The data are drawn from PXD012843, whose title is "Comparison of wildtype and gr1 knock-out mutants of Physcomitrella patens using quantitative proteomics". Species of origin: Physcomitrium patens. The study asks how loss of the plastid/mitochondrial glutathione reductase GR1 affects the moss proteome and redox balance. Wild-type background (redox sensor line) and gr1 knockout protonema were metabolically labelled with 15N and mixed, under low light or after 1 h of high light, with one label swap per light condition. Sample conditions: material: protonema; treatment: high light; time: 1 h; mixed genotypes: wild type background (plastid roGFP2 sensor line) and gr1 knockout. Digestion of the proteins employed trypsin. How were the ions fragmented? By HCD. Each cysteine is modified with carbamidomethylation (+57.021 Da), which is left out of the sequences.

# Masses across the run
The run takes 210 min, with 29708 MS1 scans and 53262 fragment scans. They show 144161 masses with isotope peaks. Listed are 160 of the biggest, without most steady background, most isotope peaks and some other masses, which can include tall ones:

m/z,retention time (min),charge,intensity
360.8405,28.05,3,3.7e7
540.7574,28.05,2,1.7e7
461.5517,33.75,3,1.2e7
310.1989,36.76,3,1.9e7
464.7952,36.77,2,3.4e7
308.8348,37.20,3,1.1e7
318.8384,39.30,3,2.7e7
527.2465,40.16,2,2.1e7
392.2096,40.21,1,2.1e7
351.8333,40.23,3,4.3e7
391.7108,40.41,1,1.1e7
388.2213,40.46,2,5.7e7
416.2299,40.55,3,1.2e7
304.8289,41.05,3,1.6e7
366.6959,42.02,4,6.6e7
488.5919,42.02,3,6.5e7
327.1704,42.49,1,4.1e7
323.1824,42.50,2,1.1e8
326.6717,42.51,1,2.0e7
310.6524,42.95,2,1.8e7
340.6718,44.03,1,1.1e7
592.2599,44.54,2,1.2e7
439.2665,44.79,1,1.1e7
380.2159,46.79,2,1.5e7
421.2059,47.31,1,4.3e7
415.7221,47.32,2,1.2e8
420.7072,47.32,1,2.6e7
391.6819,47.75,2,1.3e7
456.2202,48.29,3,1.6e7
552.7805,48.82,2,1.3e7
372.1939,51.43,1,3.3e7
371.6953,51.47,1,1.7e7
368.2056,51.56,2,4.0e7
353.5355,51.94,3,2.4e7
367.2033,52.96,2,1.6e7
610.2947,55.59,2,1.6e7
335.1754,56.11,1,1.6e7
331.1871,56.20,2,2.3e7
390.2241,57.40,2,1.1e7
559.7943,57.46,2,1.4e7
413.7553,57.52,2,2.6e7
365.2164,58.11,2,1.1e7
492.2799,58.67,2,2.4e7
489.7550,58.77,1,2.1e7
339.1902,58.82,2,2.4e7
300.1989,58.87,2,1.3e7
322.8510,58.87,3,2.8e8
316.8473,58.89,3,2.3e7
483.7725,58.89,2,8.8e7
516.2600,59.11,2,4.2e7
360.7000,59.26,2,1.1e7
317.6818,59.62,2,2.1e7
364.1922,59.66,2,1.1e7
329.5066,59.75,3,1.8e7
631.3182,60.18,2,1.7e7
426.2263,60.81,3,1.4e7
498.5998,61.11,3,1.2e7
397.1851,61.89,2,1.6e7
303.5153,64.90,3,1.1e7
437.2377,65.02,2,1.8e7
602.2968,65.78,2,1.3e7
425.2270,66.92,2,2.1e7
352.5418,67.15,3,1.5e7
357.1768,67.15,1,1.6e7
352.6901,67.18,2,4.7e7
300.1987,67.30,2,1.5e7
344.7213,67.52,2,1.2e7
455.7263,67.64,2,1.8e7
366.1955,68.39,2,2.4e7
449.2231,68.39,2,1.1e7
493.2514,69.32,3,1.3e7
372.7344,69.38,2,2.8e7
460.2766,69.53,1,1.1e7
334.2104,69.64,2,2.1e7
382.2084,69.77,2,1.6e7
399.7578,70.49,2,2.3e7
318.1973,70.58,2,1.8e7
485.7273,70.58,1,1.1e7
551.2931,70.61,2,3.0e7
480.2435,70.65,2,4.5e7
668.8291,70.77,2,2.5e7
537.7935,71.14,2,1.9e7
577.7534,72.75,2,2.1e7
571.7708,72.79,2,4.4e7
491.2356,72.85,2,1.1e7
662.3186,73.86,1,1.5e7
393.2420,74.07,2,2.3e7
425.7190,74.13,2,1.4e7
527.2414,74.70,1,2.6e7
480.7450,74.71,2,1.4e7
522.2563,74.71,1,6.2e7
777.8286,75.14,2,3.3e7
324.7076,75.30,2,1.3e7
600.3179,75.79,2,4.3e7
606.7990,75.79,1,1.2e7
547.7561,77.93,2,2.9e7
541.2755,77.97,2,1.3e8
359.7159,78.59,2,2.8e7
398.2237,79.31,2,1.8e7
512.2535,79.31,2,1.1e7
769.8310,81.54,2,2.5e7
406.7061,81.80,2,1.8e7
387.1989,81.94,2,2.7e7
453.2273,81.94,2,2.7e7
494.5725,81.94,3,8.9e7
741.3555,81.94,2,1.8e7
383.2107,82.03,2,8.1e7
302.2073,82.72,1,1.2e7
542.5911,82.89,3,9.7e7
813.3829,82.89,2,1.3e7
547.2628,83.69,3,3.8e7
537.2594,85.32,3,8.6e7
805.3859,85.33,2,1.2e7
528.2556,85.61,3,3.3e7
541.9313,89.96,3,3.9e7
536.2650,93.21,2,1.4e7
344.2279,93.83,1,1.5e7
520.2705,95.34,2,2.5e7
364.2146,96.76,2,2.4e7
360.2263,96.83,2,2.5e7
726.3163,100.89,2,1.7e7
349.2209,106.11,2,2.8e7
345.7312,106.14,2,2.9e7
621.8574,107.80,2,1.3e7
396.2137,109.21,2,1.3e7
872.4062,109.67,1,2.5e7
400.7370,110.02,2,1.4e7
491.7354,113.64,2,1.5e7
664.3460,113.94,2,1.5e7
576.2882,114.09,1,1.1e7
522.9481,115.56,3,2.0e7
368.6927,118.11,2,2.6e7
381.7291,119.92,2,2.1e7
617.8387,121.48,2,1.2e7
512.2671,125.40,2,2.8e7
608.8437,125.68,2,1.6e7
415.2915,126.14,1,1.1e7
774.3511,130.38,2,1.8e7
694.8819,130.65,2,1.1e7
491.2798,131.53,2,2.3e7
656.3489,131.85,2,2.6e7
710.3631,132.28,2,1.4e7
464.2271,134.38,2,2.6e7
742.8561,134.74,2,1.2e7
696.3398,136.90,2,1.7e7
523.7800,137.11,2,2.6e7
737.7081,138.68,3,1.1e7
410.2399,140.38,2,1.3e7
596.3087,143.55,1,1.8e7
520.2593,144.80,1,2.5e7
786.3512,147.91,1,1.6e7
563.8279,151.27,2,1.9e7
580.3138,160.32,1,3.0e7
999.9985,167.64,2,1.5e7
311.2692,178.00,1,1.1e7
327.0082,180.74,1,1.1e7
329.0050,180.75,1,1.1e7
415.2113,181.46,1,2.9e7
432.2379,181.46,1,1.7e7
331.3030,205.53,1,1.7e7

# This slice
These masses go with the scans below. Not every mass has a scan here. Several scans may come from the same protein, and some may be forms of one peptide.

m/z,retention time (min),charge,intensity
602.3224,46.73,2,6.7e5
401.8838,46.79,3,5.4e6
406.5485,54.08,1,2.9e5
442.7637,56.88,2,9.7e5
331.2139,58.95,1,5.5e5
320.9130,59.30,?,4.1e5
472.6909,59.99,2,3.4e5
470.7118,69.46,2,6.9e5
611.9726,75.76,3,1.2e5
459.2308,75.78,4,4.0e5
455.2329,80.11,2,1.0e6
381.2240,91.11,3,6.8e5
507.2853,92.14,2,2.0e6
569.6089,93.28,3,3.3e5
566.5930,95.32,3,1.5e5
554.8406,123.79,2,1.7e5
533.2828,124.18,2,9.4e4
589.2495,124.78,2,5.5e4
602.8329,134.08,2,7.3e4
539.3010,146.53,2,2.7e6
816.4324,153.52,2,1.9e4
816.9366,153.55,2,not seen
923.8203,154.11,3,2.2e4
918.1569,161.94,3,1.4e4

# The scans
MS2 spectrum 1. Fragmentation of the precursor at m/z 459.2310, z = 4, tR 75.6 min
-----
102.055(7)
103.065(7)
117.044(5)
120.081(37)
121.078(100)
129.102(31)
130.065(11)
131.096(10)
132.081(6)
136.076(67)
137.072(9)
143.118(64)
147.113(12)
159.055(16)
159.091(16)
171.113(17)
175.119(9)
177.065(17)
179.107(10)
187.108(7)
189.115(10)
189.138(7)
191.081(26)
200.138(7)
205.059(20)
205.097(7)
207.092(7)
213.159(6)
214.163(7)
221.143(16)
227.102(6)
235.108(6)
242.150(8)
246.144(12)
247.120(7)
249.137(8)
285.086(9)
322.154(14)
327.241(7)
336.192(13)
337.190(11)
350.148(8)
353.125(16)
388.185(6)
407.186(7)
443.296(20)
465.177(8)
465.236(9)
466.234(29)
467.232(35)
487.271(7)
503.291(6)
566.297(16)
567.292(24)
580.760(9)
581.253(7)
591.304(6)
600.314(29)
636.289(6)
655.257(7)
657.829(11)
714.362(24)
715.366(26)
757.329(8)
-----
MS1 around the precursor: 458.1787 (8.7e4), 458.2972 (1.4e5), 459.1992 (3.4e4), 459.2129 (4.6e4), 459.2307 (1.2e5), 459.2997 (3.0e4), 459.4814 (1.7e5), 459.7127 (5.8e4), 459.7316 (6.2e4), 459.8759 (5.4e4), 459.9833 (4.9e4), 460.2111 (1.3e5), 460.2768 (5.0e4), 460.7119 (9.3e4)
Marked peaks:
  102.055 Imm-E
  129.102 y1-H2O
  136.076 Imm-Y
  143.118 a2
  147.113 y1
  159.091 Imm-W
  171.113 b2
  443.296 y4
  465.177 YWD internal
  487.271 y9^2+
  591.304 y11-H2O^2+
  600.314 y11^2+
  657.829 y12^2+
Match: AVYWDPETGKEDPAKK 0.90
From: Ferredoxin--NADP reductase, chloroplastic (LOC112272760, A0A2K1IXW5)

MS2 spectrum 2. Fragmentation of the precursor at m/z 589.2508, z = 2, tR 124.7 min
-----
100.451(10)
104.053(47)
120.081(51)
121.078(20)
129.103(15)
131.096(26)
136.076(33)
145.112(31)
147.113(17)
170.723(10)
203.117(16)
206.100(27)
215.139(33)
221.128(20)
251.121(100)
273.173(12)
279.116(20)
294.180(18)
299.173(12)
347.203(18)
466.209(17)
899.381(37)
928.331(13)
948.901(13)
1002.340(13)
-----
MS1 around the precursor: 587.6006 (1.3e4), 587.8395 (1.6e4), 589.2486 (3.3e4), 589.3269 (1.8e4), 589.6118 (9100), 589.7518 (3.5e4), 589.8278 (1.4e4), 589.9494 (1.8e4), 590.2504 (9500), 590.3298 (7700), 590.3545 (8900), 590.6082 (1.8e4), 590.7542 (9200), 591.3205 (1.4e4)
Marked peaks:
  104.053 Imm-M
  120.081 Imm-F
  129.103 y1-H2O
  147.113 y1
  251.121 a2
  279.116 b2
  294.180 y2
  899.381 y7
Match: MFMEDTEFK 0.70; none of these 0.30
From: Ferredoxin--NADP reductase, chloroplastic (LOC112272760, A0A2K1IXW5), if the peptide is right

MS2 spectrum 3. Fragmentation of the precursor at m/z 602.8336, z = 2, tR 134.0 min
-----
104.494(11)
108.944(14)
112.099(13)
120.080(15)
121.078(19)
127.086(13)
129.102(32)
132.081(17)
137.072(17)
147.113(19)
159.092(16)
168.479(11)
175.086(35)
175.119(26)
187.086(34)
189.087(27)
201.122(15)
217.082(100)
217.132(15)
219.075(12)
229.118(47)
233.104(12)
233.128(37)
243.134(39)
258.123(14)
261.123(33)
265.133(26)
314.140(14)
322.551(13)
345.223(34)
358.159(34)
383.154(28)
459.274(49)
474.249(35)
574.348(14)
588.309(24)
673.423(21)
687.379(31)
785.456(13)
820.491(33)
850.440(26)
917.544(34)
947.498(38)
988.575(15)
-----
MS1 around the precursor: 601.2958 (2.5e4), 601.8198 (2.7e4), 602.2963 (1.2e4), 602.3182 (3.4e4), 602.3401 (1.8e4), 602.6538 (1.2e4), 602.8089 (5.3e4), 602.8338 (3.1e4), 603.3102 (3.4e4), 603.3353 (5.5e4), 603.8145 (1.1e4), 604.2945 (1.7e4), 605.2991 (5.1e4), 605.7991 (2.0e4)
Marked peaks:
  120.080 Imm-F
  129.102 y1-H2O
  147.113 y1
  189.087 a2
  217.082 b2
  459.274 y8^2+
  673.423 y6
  820.491 y7
  917.544 y8
  988.575 y9
Match: TDAPFNSVILK 0.90
From: a variant or close relative of Large ribosomal subunit protein uL15/eL18 domain-containing protein (LOC112278218, A9TSA3)

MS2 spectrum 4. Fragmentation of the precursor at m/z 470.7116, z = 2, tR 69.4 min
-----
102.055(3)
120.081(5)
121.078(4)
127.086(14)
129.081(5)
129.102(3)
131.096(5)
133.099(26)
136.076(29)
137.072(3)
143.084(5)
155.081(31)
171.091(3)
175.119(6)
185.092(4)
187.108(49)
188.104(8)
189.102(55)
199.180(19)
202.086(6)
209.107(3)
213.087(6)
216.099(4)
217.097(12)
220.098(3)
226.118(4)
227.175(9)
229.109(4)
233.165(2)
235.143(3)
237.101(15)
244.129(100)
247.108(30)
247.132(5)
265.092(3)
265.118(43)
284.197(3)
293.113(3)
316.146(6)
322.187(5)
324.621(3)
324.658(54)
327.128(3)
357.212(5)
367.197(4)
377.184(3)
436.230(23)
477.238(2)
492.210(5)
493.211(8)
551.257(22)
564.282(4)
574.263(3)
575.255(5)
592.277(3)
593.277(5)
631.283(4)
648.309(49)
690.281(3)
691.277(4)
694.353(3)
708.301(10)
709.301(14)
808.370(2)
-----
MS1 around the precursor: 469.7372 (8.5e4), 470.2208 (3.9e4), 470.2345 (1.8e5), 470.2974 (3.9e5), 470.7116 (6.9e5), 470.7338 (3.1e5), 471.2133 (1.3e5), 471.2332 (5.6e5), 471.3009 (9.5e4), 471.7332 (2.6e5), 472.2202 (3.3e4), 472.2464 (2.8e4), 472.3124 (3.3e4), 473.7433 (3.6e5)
Marked peaks:
  102.055 a1
  120.081 Imm-F
  136.076 Imm-Y
  175.119 y1
  265.118 a2
  293.113 b2
  316.146 y5-NH3^2+
  322.187 y2
  324.658 y5^2+
  327.128 PDN internal
  436.230 y3
  551.257 y4
  631.283 y5-NH3
  648.309 y5
Match: EYPDNFR 0.98
From: Ferredoxin--NADP reductase, chloroplastic (LOC112272760, A0A2K1IXW5)

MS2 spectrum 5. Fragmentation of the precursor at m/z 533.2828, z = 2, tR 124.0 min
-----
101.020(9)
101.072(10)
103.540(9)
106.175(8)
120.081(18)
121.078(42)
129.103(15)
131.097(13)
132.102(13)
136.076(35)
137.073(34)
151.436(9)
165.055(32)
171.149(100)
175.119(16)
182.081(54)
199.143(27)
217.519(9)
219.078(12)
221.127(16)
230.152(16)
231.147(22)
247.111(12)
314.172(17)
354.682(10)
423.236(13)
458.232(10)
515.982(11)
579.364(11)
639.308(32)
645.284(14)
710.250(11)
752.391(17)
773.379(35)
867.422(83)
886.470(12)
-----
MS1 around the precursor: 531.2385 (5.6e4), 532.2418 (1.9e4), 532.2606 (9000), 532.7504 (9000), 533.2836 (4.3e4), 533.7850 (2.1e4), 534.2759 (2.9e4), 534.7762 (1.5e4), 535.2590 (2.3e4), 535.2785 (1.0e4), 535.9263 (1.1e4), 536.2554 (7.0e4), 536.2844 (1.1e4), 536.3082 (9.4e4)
Marked peaks:
  120.081 Imm-F
  171.149 a2
  175.119 y1
  199.143 b2
  314.172 b3
  423.236 y3
  639.308 y5
  752.391 y6
  867.422 y7
Match: VVDITDTFR 0.99
From: a variant or close relative of TCTP domain-containing protein (LOC112295590, A9RWX8)

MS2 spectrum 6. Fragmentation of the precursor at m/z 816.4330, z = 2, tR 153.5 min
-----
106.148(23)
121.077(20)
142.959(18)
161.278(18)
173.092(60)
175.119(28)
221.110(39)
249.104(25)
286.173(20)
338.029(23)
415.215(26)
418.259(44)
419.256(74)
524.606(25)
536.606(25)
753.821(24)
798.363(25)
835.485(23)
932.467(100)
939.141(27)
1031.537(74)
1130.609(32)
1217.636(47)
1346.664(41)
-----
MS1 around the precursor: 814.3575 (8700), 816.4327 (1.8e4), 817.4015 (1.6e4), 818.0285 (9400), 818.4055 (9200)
Marked peaks:
  173.092 b2
  175.119 y1
  286.173 b3
  415.215 b4
  932.467 y8
  1031.537 y9
  1130.609 y10
  1217.636 y11
  1346.664 y12
Match: TALESVVSADEELIR 0.99
From: ABC transporter domain-containing protein (LOC112286887, A9SK14)

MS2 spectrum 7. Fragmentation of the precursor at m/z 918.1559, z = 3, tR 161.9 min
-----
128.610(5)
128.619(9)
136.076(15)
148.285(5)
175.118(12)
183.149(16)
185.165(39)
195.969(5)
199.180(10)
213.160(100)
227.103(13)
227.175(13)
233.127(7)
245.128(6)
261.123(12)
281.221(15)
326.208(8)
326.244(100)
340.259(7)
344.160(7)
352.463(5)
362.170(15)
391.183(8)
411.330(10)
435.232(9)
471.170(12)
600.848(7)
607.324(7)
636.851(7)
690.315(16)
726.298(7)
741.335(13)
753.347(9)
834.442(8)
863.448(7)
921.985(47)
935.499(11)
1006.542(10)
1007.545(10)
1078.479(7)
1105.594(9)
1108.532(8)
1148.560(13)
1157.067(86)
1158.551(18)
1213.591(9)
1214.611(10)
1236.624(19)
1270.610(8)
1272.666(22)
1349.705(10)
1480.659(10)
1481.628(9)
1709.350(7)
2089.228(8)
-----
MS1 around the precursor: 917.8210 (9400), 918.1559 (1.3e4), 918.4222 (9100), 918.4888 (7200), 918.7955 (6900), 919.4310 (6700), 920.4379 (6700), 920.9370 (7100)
Marked peaks:
  136.076 Imm-Y
  175.118 y1
  185.165 a2
  199.180 LL-CO internal
  213.160 b2
  227.103 PE internal
  227.175 LL internal
  233.127 PY-CO internal
  245.128 y4-NH3^2+
  261.123 PY internal
  326.244 b3
  340.259 LLL internal
  435.232 y3
  471.170 PEED internal
  834.442 y8
  921.985 y18^2+
  935.499 y9
  1006.542 b9
  1007.545 b9 isotope
  1105.594 y11
  1108.532 y21^2+
  1148.560 y22-NH3^2+
  1157.067 y22^2+
  1213.591 y23^2+
  1236.624 y12
  1349.705 y13
Match: VLLLPEEDPSATHIMVATGTGIAPYR at M+1 0.99
From: Ferredoxin--NADP reductase, chloroplastic (LOC112272760, A0A2K1IXW5)

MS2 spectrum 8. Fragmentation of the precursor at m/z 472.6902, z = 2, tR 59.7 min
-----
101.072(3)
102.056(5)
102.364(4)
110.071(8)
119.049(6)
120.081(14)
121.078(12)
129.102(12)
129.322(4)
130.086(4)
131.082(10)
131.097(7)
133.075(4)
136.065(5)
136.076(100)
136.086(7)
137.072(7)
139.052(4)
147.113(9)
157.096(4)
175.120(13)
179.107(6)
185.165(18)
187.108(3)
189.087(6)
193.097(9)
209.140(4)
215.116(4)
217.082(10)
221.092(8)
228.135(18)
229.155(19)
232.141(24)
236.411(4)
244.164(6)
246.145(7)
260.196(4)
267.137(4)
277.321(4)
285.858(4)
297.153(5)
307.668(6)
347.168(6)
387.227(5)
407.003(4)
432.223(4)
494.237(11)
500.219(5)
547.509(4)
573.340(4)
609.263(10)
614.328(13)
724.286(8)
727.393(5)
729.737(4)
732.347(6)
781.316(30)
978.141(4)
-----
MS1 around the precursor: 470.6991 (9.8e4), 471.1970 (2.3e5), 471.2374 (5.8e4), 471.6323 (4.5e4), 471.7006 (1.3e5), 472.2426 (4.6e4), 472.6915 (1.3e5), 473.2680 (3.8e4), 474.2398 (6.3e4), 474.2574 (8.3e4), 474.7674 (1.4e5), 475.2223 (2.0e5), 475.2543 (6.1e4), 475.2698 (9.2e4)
Marked peaks:
  120.081 Imm-F
  136.076 Imm-Y
  175.120 y1
  193.097 a2
  215.116 y2-NH3
  221.092 b2
  232.141 y2
  347.168 y3
  494.237 y4
  609.263 y5
  724.286 y6
  781.316 y7
Match: YGDDFDGR 0.99
From: Ferredoxin--NADP reductase, chloroplastic (LOC112272760, A0A2K1IXW5)

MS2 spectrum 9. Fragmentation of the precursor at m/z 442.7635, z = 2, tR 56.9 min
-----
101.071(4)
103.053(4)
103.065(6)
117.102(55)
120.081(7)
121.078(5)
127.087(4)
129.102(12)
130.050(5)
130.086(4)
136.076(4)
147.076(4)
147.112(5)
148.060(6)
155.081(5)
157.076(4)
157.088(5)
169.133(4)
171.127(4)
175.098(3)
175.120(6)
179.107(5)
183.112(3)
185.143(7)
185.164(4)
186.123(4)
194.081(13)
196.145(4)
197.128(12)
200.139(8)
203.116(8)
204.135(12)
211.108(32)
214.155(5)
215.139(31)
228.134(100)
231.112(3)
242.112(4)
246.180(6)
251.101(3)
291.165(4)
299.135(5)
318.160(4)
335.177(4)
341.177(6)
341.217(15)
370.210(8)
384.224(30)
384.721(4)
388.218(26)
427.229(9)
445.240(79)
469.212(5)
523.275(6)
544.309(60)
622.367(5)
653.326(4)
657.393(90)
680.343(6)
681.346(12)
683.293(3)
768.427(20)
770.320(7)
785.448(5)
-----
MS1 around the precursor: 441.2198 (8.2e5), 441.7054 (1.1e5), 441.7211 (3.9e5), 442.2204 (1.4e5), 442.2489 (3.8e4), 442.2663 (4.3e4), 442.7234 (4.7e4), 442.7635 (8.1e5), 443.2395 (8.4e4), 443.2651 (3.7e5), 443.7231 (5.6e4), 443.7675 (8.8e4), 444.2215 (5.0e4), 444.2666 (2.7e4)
Marked peaks:
  101.071 Imm-Q
  127.087 GP-CO internal
  129.102 y1-H2O
  130.086 y1-NH3
  147.112 y1
  155.081 GP internal
  186.123 y2-H2O
  200.139 a2
  204.135 y2
  211.108 b2-NH3
  228.134 b2
  242.112 GPS internal
  291.165 y3
  299.135 GPSG internal
  341.217 b3
  370.210 y4-H2O
  384.224 y8-H2O^2+
  388.218 y4
  427.229 y5-H2O
  445.240 y5
  544.309 y6
  657.393 y7
  768.427 y8-NH3
  785.448 y8
Match: VQIVGPSGK 0.99
From: Ferredoxin--NADP reductase, chloroplastic (LOC112272760, A0A2K1IXW5)

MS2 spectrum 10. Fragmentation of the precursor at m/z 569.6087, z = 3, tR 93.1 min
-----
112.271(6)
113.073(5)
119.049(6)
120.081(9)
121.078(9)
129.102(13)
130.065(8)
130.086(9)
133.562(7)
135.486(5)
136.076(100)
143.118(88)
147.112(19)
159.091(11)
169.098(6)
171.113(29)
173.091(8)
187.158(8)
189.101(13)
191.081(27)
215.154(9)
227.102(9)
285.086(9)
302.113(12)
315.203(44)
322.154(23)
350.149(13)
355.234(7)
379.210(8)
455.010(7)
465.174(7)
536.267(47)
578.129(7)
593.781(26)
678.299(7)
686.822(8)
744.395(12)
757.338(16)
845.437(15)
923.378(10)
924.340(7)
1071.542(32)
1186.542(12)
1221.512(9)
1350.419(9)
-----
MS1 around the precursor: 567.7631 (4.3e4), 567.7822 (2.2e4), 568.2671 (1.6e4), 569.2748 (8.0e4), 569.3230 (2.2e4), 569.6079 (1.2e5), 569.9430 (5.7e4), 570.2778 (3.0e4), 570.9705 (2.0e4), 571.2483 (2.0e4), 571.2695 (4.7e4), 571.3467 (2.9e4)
Marked peaks:
  129.102 y1-H2O
  130.086 y1-NH3
  136.076 Imm-Y
  143.118 a2
  147.112 y1
  159.091 Imm-W
  169.098 PA internal
  171.113 b2
  227.102 PE internal
  302.113 WD internal
  315.203 y3
  322.154 YW-CO internal
  350.149 YW internal
  465.174 YWD internal
  536.267 y10^2+
  593.781 y11^2+
  686.822 y12^2+
  744.395 y7
  845.437 y8
  1071.542 y10
Match: AVYWDPETGKEDPAK at M+1 0.99
From: Ferredoxin--NADP reductase, chloroplastic (LOC112272760, A0A2K1IXW5)

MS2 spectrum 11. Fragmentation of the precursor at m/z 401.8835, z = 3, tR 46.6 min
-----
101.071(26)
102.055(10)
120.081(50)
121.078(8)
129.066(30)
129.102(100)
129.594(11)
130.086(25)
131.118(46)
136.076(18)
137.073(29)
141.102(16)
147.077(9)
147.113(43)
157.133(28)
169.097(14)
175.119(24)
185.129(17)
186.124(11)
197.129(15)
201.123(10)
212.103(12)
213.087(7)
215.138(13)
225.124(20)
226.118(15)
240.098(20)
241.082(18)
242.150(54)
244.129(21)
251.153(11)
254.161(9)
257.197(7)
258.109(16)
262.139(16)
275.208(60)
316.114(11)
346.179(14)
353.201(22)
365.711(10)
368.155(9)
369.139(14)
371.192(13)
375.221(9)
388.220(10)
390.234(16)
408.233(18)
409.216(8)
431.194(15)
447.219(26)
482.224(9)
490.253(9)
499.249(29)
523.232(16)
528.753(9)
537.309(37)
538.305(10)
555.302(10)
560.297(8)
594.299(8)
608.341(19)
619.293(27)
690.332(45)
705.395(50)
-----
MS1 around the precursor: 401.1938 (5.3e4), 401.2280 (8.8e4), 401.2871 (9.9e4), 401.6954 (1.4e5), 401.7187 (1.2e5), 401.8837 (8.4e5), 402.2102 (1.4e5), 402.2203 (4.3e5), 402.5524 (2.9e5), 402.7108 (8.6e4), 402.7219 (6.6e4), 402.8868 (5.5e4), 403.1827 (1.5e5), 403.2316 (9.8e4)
Marked peaks:
  101.071 Imm-Q
  102.055 Imm-E
  120.081 Imm-F
  129.102 y1-H2O
  129.594 y2-NH3^2+
  130.086 y1-NH3
  147.113 y1
  225.124 b2-NH3
  242.150 b2
  257.197 y2-H2O
  275.208 y2
  353.201 y6^2+
  371.192 b3
  390.234 y3
  431.194 PAFD internal
  482.224 b4-NH3
  499.249 b4
  537.309 y4
  608.341 y5
  705.395 y6
Match: LQEQPAFDKK 0.99
From: TCTP domain-containing protein (LOC112295590, A9RWX8)

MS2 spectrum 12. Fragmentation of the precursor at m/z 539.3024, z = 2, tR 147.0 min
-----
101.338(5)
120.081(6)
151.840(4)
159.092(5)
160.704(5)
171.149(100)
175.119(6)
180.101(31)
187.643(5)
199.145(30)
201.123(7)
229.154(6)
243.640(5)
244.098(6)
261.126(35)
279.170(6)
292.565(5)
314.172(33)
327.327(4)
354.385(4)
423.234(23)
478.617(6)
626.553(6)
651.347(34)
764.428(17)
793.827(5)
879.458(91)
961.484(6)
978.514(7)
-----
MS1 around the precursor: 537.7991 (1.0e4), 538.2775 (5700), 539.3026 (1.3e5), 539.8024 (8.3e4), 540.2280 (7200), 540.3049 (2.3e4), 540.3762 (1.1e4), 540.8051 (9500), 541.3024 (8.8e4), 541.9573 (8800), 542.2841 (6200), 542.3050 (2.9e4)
Marked peaks:
  120.081 Imm-F
  171.149 a2
  175.119 y1
  199.145 b2
  314.172 b3
  423.234 y3
  651.347 y5
  764.428 y6
  879.458 y7
Match: VVDIIDTFR 0.99
From: TCTP domain-containing protein (LOC112295590, A9RWX8)

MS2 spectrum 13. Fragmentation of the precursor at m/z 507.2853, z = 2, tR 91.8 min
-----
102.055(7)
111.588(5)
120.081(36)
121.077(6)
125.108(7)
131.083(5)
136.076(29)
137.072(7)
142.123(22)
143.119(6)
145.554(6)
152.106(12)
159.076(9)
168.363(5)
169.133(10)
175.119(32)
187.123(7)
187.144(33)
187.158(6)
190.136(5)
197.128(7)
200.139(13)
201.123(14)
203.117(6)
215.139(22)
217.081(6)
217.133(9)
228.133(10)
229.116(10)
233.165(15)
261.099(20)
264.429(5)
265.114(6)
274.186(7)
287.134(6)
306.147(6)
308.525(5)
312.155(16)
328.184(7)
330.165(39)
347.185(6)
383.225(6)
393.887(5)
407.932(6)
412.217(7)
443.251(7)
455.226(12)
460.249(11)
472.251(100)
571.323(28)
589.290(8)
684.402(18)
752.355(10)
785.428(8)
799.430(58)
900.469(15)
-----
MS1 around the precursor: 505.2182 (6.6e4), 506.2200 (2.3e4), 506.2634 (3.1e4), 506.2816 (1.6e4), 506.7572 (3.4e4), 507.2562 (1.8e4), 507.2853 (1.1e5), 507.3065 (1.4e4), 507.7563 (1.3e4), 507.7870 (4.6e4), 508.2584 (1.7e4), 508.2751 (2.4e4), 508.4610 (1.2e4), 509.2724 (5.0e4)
Marked peaks:
  102.055 Imm-E
  175.119 y1
  187.144 a2
  197.128 b2-H2O
  201.123 DL-CO internal
  215.139 b2
  217.081 TD internal
  229.116 DL internal
  287.134 y2-NH3
  312.155 b3-H2O
  328.184 DLV internal
  330.165 b3
  443.251 b4
  455.226 y4-NH3
  472.251 y4
  571.323 y5
  684.402 y6
  799.430 y7
  900.469 y8
Match: LTDLVPAER 0.99
From: TCTP domain-containing protein (LOC112295590, A9RWX8)

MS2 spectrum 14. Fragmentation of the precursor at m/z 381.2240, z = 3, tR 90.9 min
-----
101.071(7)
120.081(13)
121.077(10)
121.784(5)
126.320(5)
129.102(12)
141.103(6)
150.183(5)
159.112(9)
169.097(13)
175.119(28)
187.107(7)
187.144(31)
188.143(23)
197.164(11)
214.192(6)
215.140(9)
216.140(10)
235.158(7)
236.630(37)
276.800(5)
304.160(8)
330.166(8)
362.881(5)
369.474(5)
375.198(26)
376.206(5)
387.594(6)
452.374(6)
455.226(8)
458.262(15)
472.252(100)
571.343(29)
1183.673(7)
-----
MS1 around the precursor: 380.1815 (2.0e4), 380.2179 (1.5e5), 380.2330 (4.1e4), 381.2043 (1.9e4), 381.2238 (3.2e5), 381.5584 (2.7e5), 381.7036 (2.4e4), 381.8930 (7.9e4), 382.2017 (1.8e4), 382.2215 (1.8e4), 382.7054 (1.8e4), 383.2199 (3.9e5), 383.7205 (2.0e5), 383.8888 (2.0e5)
Against scan 13, this peptide measures about 128.09 Da heavier. Recurring here: that scan's y1 and y4. Shifted by that mass: scan 13's b3 to 458.262 (b4 here), b4 to 571.343 (b5 here).
Marked peaks:
  141.103 PA-CO internal
  169.097 PA internal
  175.119 y1
  187.144 LT-CO internal
  214.192 a2
  215.140 LT internal
  236.630 y4^2+
  304.160 y2
  330.166 LTD internal
  375.198 y3
  455.226 y4-NH3
  458.262 b4
  472.252 y4
  571.343 b5
Match: KLTDLVPAER 0.99
From: TCTP domain-containing protein (LOC112295590, A9RWX8)

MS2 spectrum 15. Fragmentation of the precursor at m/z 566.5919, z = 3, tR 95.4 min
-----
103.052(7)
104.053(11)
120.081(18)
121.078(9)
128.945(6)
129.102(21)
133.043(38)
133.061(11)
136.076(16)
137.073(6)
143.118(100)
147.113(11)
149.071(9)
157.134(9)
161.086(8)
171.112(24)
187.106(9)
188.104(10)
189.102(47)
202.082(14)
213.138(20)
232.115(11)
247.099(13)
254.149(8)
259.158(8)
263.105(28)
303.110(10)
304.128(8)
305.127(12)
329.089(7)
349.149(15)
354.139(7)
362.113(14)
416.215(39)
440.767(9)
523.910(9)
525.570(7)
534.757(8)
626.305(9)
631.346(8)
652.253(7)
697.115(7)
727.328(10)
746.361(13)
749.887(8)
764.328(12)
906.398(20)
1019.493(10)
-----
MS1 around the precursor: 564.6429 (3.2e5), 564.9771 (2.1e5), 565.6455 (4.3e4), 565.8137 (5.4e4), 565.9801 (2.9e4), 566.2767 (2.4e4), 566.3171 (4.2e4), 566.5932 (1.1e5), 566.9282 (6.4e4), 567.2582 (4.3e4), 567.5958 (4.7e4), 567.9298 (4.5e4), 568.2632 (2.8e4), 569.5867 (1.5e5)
Marked peaks:
  120.081 Imm-F
  129.102 y1-H2O
  133.043 Imm-C(cam)
  143.118 a2
  147.113 y1
  171.112 b2
  349.149 SNF internal
  362.113 CSN internal
  416.215 y4
  631.346 y6
  746.361 y7
  764.328 y13^2+
  906.398 y8
  1019.493 y9
Match: GICSNFLCDSKPGDK 0.99
From: Ferredoxin--NADP reductase, chloroplastic (LOC112272760, A0A2K1IXW5)

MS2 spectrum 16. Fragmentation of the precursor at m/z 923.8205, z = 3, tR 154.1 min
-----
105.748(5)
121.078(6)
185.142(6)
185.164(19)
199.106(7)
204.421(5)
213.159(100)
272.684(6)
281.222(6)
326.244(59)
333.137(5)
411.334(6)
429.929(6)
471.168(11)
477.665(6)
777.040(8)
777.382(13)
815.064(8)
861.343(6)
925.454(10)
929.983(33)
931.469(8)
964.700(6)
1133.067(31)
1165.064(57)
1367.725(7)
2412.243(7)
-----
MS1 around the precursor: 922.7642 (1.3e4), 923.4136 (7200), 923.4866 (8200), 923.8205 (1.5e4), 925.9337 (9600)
Marked peaks:
  185.164 a2
  213.159 b2
  326.244 b3
  929.983 y18^2+
  1133.067 y22-CH4SO^2+
  1165.064 y22^2+
  2412.243 b24-H2O
Match: VLLLPEEDPSATHIM[+15.9949]VATGTGIAPYR at M+2 0.60; none of these 0.40
From: Ferredoxin--NADP reductase, chloroplastic (LOC112272760, A0A2K1IXW5), if the peptide is right

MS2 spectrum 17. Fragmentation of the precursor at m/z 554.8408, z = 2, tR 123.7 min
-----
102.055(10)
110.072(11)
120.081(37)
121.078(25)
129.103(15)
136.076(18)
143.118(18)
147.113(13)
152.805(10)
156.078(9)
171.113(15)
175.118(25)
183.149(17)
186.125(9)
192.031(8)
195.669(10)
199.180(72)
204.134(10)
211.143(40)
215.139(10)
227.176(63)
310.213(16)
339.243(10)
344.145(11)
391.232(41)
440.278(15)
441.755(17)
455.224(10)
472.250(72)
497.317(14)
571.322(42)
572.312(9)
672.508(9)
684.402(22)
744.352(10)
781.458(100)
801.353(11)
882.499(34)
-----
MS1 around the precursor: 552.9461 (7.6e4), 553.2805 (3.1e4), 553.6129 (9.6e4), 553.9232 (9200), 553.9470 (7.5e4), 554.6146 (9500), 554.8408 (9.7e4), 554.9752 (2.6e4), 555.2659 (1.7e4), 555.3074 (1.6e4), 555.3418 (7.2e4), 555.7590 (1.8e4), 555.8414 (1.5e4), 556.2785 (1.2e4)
Marked peaks:
  102.055 Imm-E
  175.118 y1
  183.149 PL-CO internal
  199.180 a2
  211.143 PL internal
  215.139 LT internal
  227.176 b2
  310.213 b3-H2O
  391.232 y7^2+
  441.755 y8^2+
  455.224 y4-NH3
  472.250 y4
  571.322 y5
  684.402 y6
  781.458 y7
  882.499 y8
Match: ILTPLVPAER 0.99
From: a variant or close relative of TCTP domain-containing protein (LOC112295590, A9RWX8)

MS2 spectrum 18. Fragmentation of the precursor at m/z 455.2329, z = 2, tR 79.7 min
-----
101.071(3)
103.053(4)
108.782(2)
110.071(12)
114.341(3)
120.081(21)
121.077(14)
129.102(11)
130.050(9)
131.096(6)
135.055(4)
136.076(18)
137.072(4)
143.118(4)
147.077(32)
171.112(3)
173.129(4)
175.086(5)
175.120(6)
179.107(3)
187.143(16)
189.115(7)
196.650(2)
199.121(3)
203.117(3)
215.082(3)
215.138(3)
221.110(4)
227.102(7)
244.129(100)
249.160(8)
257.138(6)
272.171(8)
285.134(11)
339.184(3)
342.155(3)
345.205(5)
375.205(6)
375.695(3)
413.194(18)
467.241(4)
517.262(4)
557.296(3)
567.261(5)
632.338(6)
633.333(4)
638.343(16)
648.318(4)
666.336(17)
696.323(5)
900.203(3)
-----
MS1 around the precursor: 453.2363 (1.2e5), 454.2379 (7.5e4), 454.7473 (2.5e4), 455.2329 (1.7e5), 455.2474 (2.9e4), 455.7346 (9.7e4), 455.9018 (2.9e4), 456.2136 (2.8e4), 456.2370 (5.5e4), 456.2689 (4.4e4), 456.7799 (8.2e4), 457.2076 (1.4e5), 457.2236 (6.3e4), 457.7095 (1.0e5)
Marked peaks:
  101.071 Imm-Q
  110.071 Imm-H
  120.081 Imm-F
  130.050 y1-NH3
  147.077 y1
  227.102 y2-NH3
  244.129 y2
  257.138 a2
  285.134 b2
  342.155 b3
  413.194 b4
  567.261 b6
  638.343 a7
  648.318 b7-H2O
  666.336 b7
Match: HFGAPGVPQ 0.99
From: Large ribosomal subunit protein uL15/eL18 domain-containing protein (LOC112278218, A9TSA3)

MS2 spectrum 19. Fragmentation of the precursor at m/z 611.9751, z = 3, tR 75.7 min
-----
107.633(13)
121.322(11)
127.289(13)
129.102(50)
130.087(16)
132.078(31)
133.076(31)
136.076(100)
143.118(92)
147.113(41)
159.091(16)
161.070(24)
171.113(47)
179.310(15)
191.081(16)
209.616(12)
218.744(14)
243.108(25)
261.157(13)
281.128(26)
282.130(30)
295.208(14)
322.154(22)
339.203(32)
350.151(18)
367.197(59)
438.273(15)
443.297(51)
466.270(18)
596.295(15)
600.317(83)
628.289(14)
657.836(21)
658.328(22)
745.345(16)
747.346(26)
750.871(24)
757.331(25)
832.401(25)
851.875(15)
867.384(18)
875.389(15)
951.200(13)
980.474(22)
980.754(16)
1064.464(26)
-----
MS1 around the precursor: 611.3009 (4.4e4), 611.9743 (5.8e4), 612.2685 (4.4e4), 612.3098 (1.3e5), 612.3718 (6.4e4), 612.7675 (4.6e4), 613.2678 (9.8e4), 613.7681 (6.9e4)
The same neutral mass as scan 1, in a different charge state and at about the same time. Recurring here: that scan's b2, y1, y4, y11^2+ and y12^2+.
Marked peaks:
  129.102 y1-H2O
  130.087 y1-NH3
  136.076 Imm-Y
  143.118 a2
  147.113 y1
  159.091 Imm-W
  171.113 b2
  322.154 YW-CO internal
  350.151 YW internal
  443.297 y4
  600.317 y11^2+
  657.836 y12^2+
  750.871 y13^2+
  832.401 y14^2+
Match: AVYWDPETGKEDPAKK 0.90
From: Ferredoxin--NADP reductase, chloroplastic (LOC112272760, A0A2K1IXW5)

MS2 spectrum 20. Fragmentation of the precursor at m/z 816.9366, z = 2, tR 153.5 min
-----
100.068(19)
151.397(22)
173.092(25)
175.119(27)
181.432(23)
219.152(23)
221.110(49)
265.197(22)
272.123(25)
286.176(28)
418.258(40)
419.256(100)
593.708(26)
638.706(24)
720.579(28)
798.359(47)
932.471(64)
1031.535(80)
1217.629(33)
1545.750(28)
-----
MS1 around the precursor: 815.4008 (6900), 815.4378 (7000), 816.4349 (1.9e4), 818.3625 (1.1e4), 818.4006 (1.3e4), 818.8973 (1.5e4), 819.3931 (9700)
Marked peaks:
  173.092 b2
  175.119 y1
  286.176 b3
  932.471 y8
  1031.535 y9
  1217.629 y11
Match: TALESVVSADEELIR at M+1 0.90
From: ABC transporter domain-containing protein (LOC112286887, A9SK14)

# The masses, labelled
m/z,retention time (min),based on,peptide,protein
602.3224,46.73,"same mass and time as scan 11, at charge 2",LQEQPAFDKK,TCTP domain-containing protein (A9RWX8)
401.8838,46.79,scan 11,LQEQPAFDKK,TCTP domain-containing protein (A9RWX8)
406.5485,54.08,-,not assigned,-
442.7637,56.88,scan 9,VQIVGPSGK,"Ferredoxin--NADP reductase, chloroplastic (A0A2K1IXW5)"
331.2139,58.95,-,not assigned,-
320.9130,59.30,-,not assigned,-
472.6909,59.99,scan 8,YGDDFDGR,"Ferredoxin--NADP reductase, chloroplastic (A0A2K1IXW5)"
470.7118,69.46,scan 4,EYPDNFR,"Ferredoxin--NADP reductase, chloroplastic (A0A2K1IXW5)"
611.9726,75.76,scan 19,AVYWDPETGKEDPAKK,"Ferredoxin--NADP reductase, chloroplastic (A0A2K1IXW5)"
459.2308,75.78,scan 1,AVYWDPETGKEDPAKK,"Ferredoxin--NADP reductase, chloroplastic (A0A2K1IXW5)"
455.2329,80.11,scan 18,HFGAPGVPQ,Large ribosomal subunit protein uL15/eL18 domain-containing protein (A9TSA3)
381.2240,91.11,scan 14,KLTDLVPAER,TCTP domain-containing protein (A9RWX8)
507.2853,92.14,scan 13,LTDLVPAER,TCTP domain-containing protein (A9RWX8)
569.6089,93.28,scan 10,AVYWDPETGKEDPAK at M+1,"Ferredoxin--NADP reductase, chloroplastic (A0A2K1IXW5)"
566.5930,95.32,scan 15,GICSNFLCDSKPGDK,"Ferredoxin--NADP reductase, chloroplastic (A0A2K1IXW5)"
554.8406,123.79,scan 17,ILTPLVPAER,a variant or close relative of TCTP domain-containing protein (A9RWX8)
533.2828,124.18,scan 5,VVDITDTFR,a variant or close relative of TCTP domain-containing protein (A9RWX8)
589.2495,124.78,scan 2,MFMEDTEFK (uncertain),"Ferredoxin--NADP reductase, chloroplastic (A0A2K1IXW5), if the peptide is right"
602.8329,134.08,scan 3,TDAPFNSVILK,a variant or close relative of Large ribosomal subunit protein uL15/eL18 domain-containing protein (A9TSA3)
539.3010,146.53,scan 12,VVDIIDTFR,TCTP domain-containing protein (A9RWX8)
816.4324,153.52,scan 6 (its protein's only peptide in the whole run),TALESVVSADEELIR,ABC transporter domain-containing protein (A9SK14) (rests on one peptide)
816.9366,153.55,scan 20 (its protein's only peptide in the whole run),TALESVVSADEELIR at M+1,ABC transporter domain-containing protein (A9SK14) (rests on one peptide)
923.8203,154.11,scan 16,VLLLPEEDPSATHIM[+15.9949]VATGTGIAPYR at M+2 (uncertain),"Ferredoxin--NADP reductase, chloroplastic (A0A2K1IXW5), if the peptide is right"
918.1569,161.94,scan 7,VLLLPEEDPSATHIMVATGTGIAPYR at M+1,"Ferredoxin--NADP reductase, chloroplastic (A0A2K1IXW5)"

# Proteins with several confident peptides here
- Scans 1, 4, 7, 8, 9, 10, 15 and 19: 7 peptides of Ferredoxin--NADP reductase, chloroplastic (LOC112272760, A0A2K1IXW5). These scans cover residues 171-178, 187-252 and 295-301 of its 386 residues. Scans 2 and 16 may belong here too.
- Scans 3 and 18: 2 peptides of Large ribosomal subunit protein uL15/eL18 domain-containing protein (LOC112278218, A9TSA3) or of its close relatives.
- Scans 5, 11, 12, 13, 14 and 17: 6 peptides of TCTP domain-containing protein (LOC112295590, A9RWX8) or of its close relatives.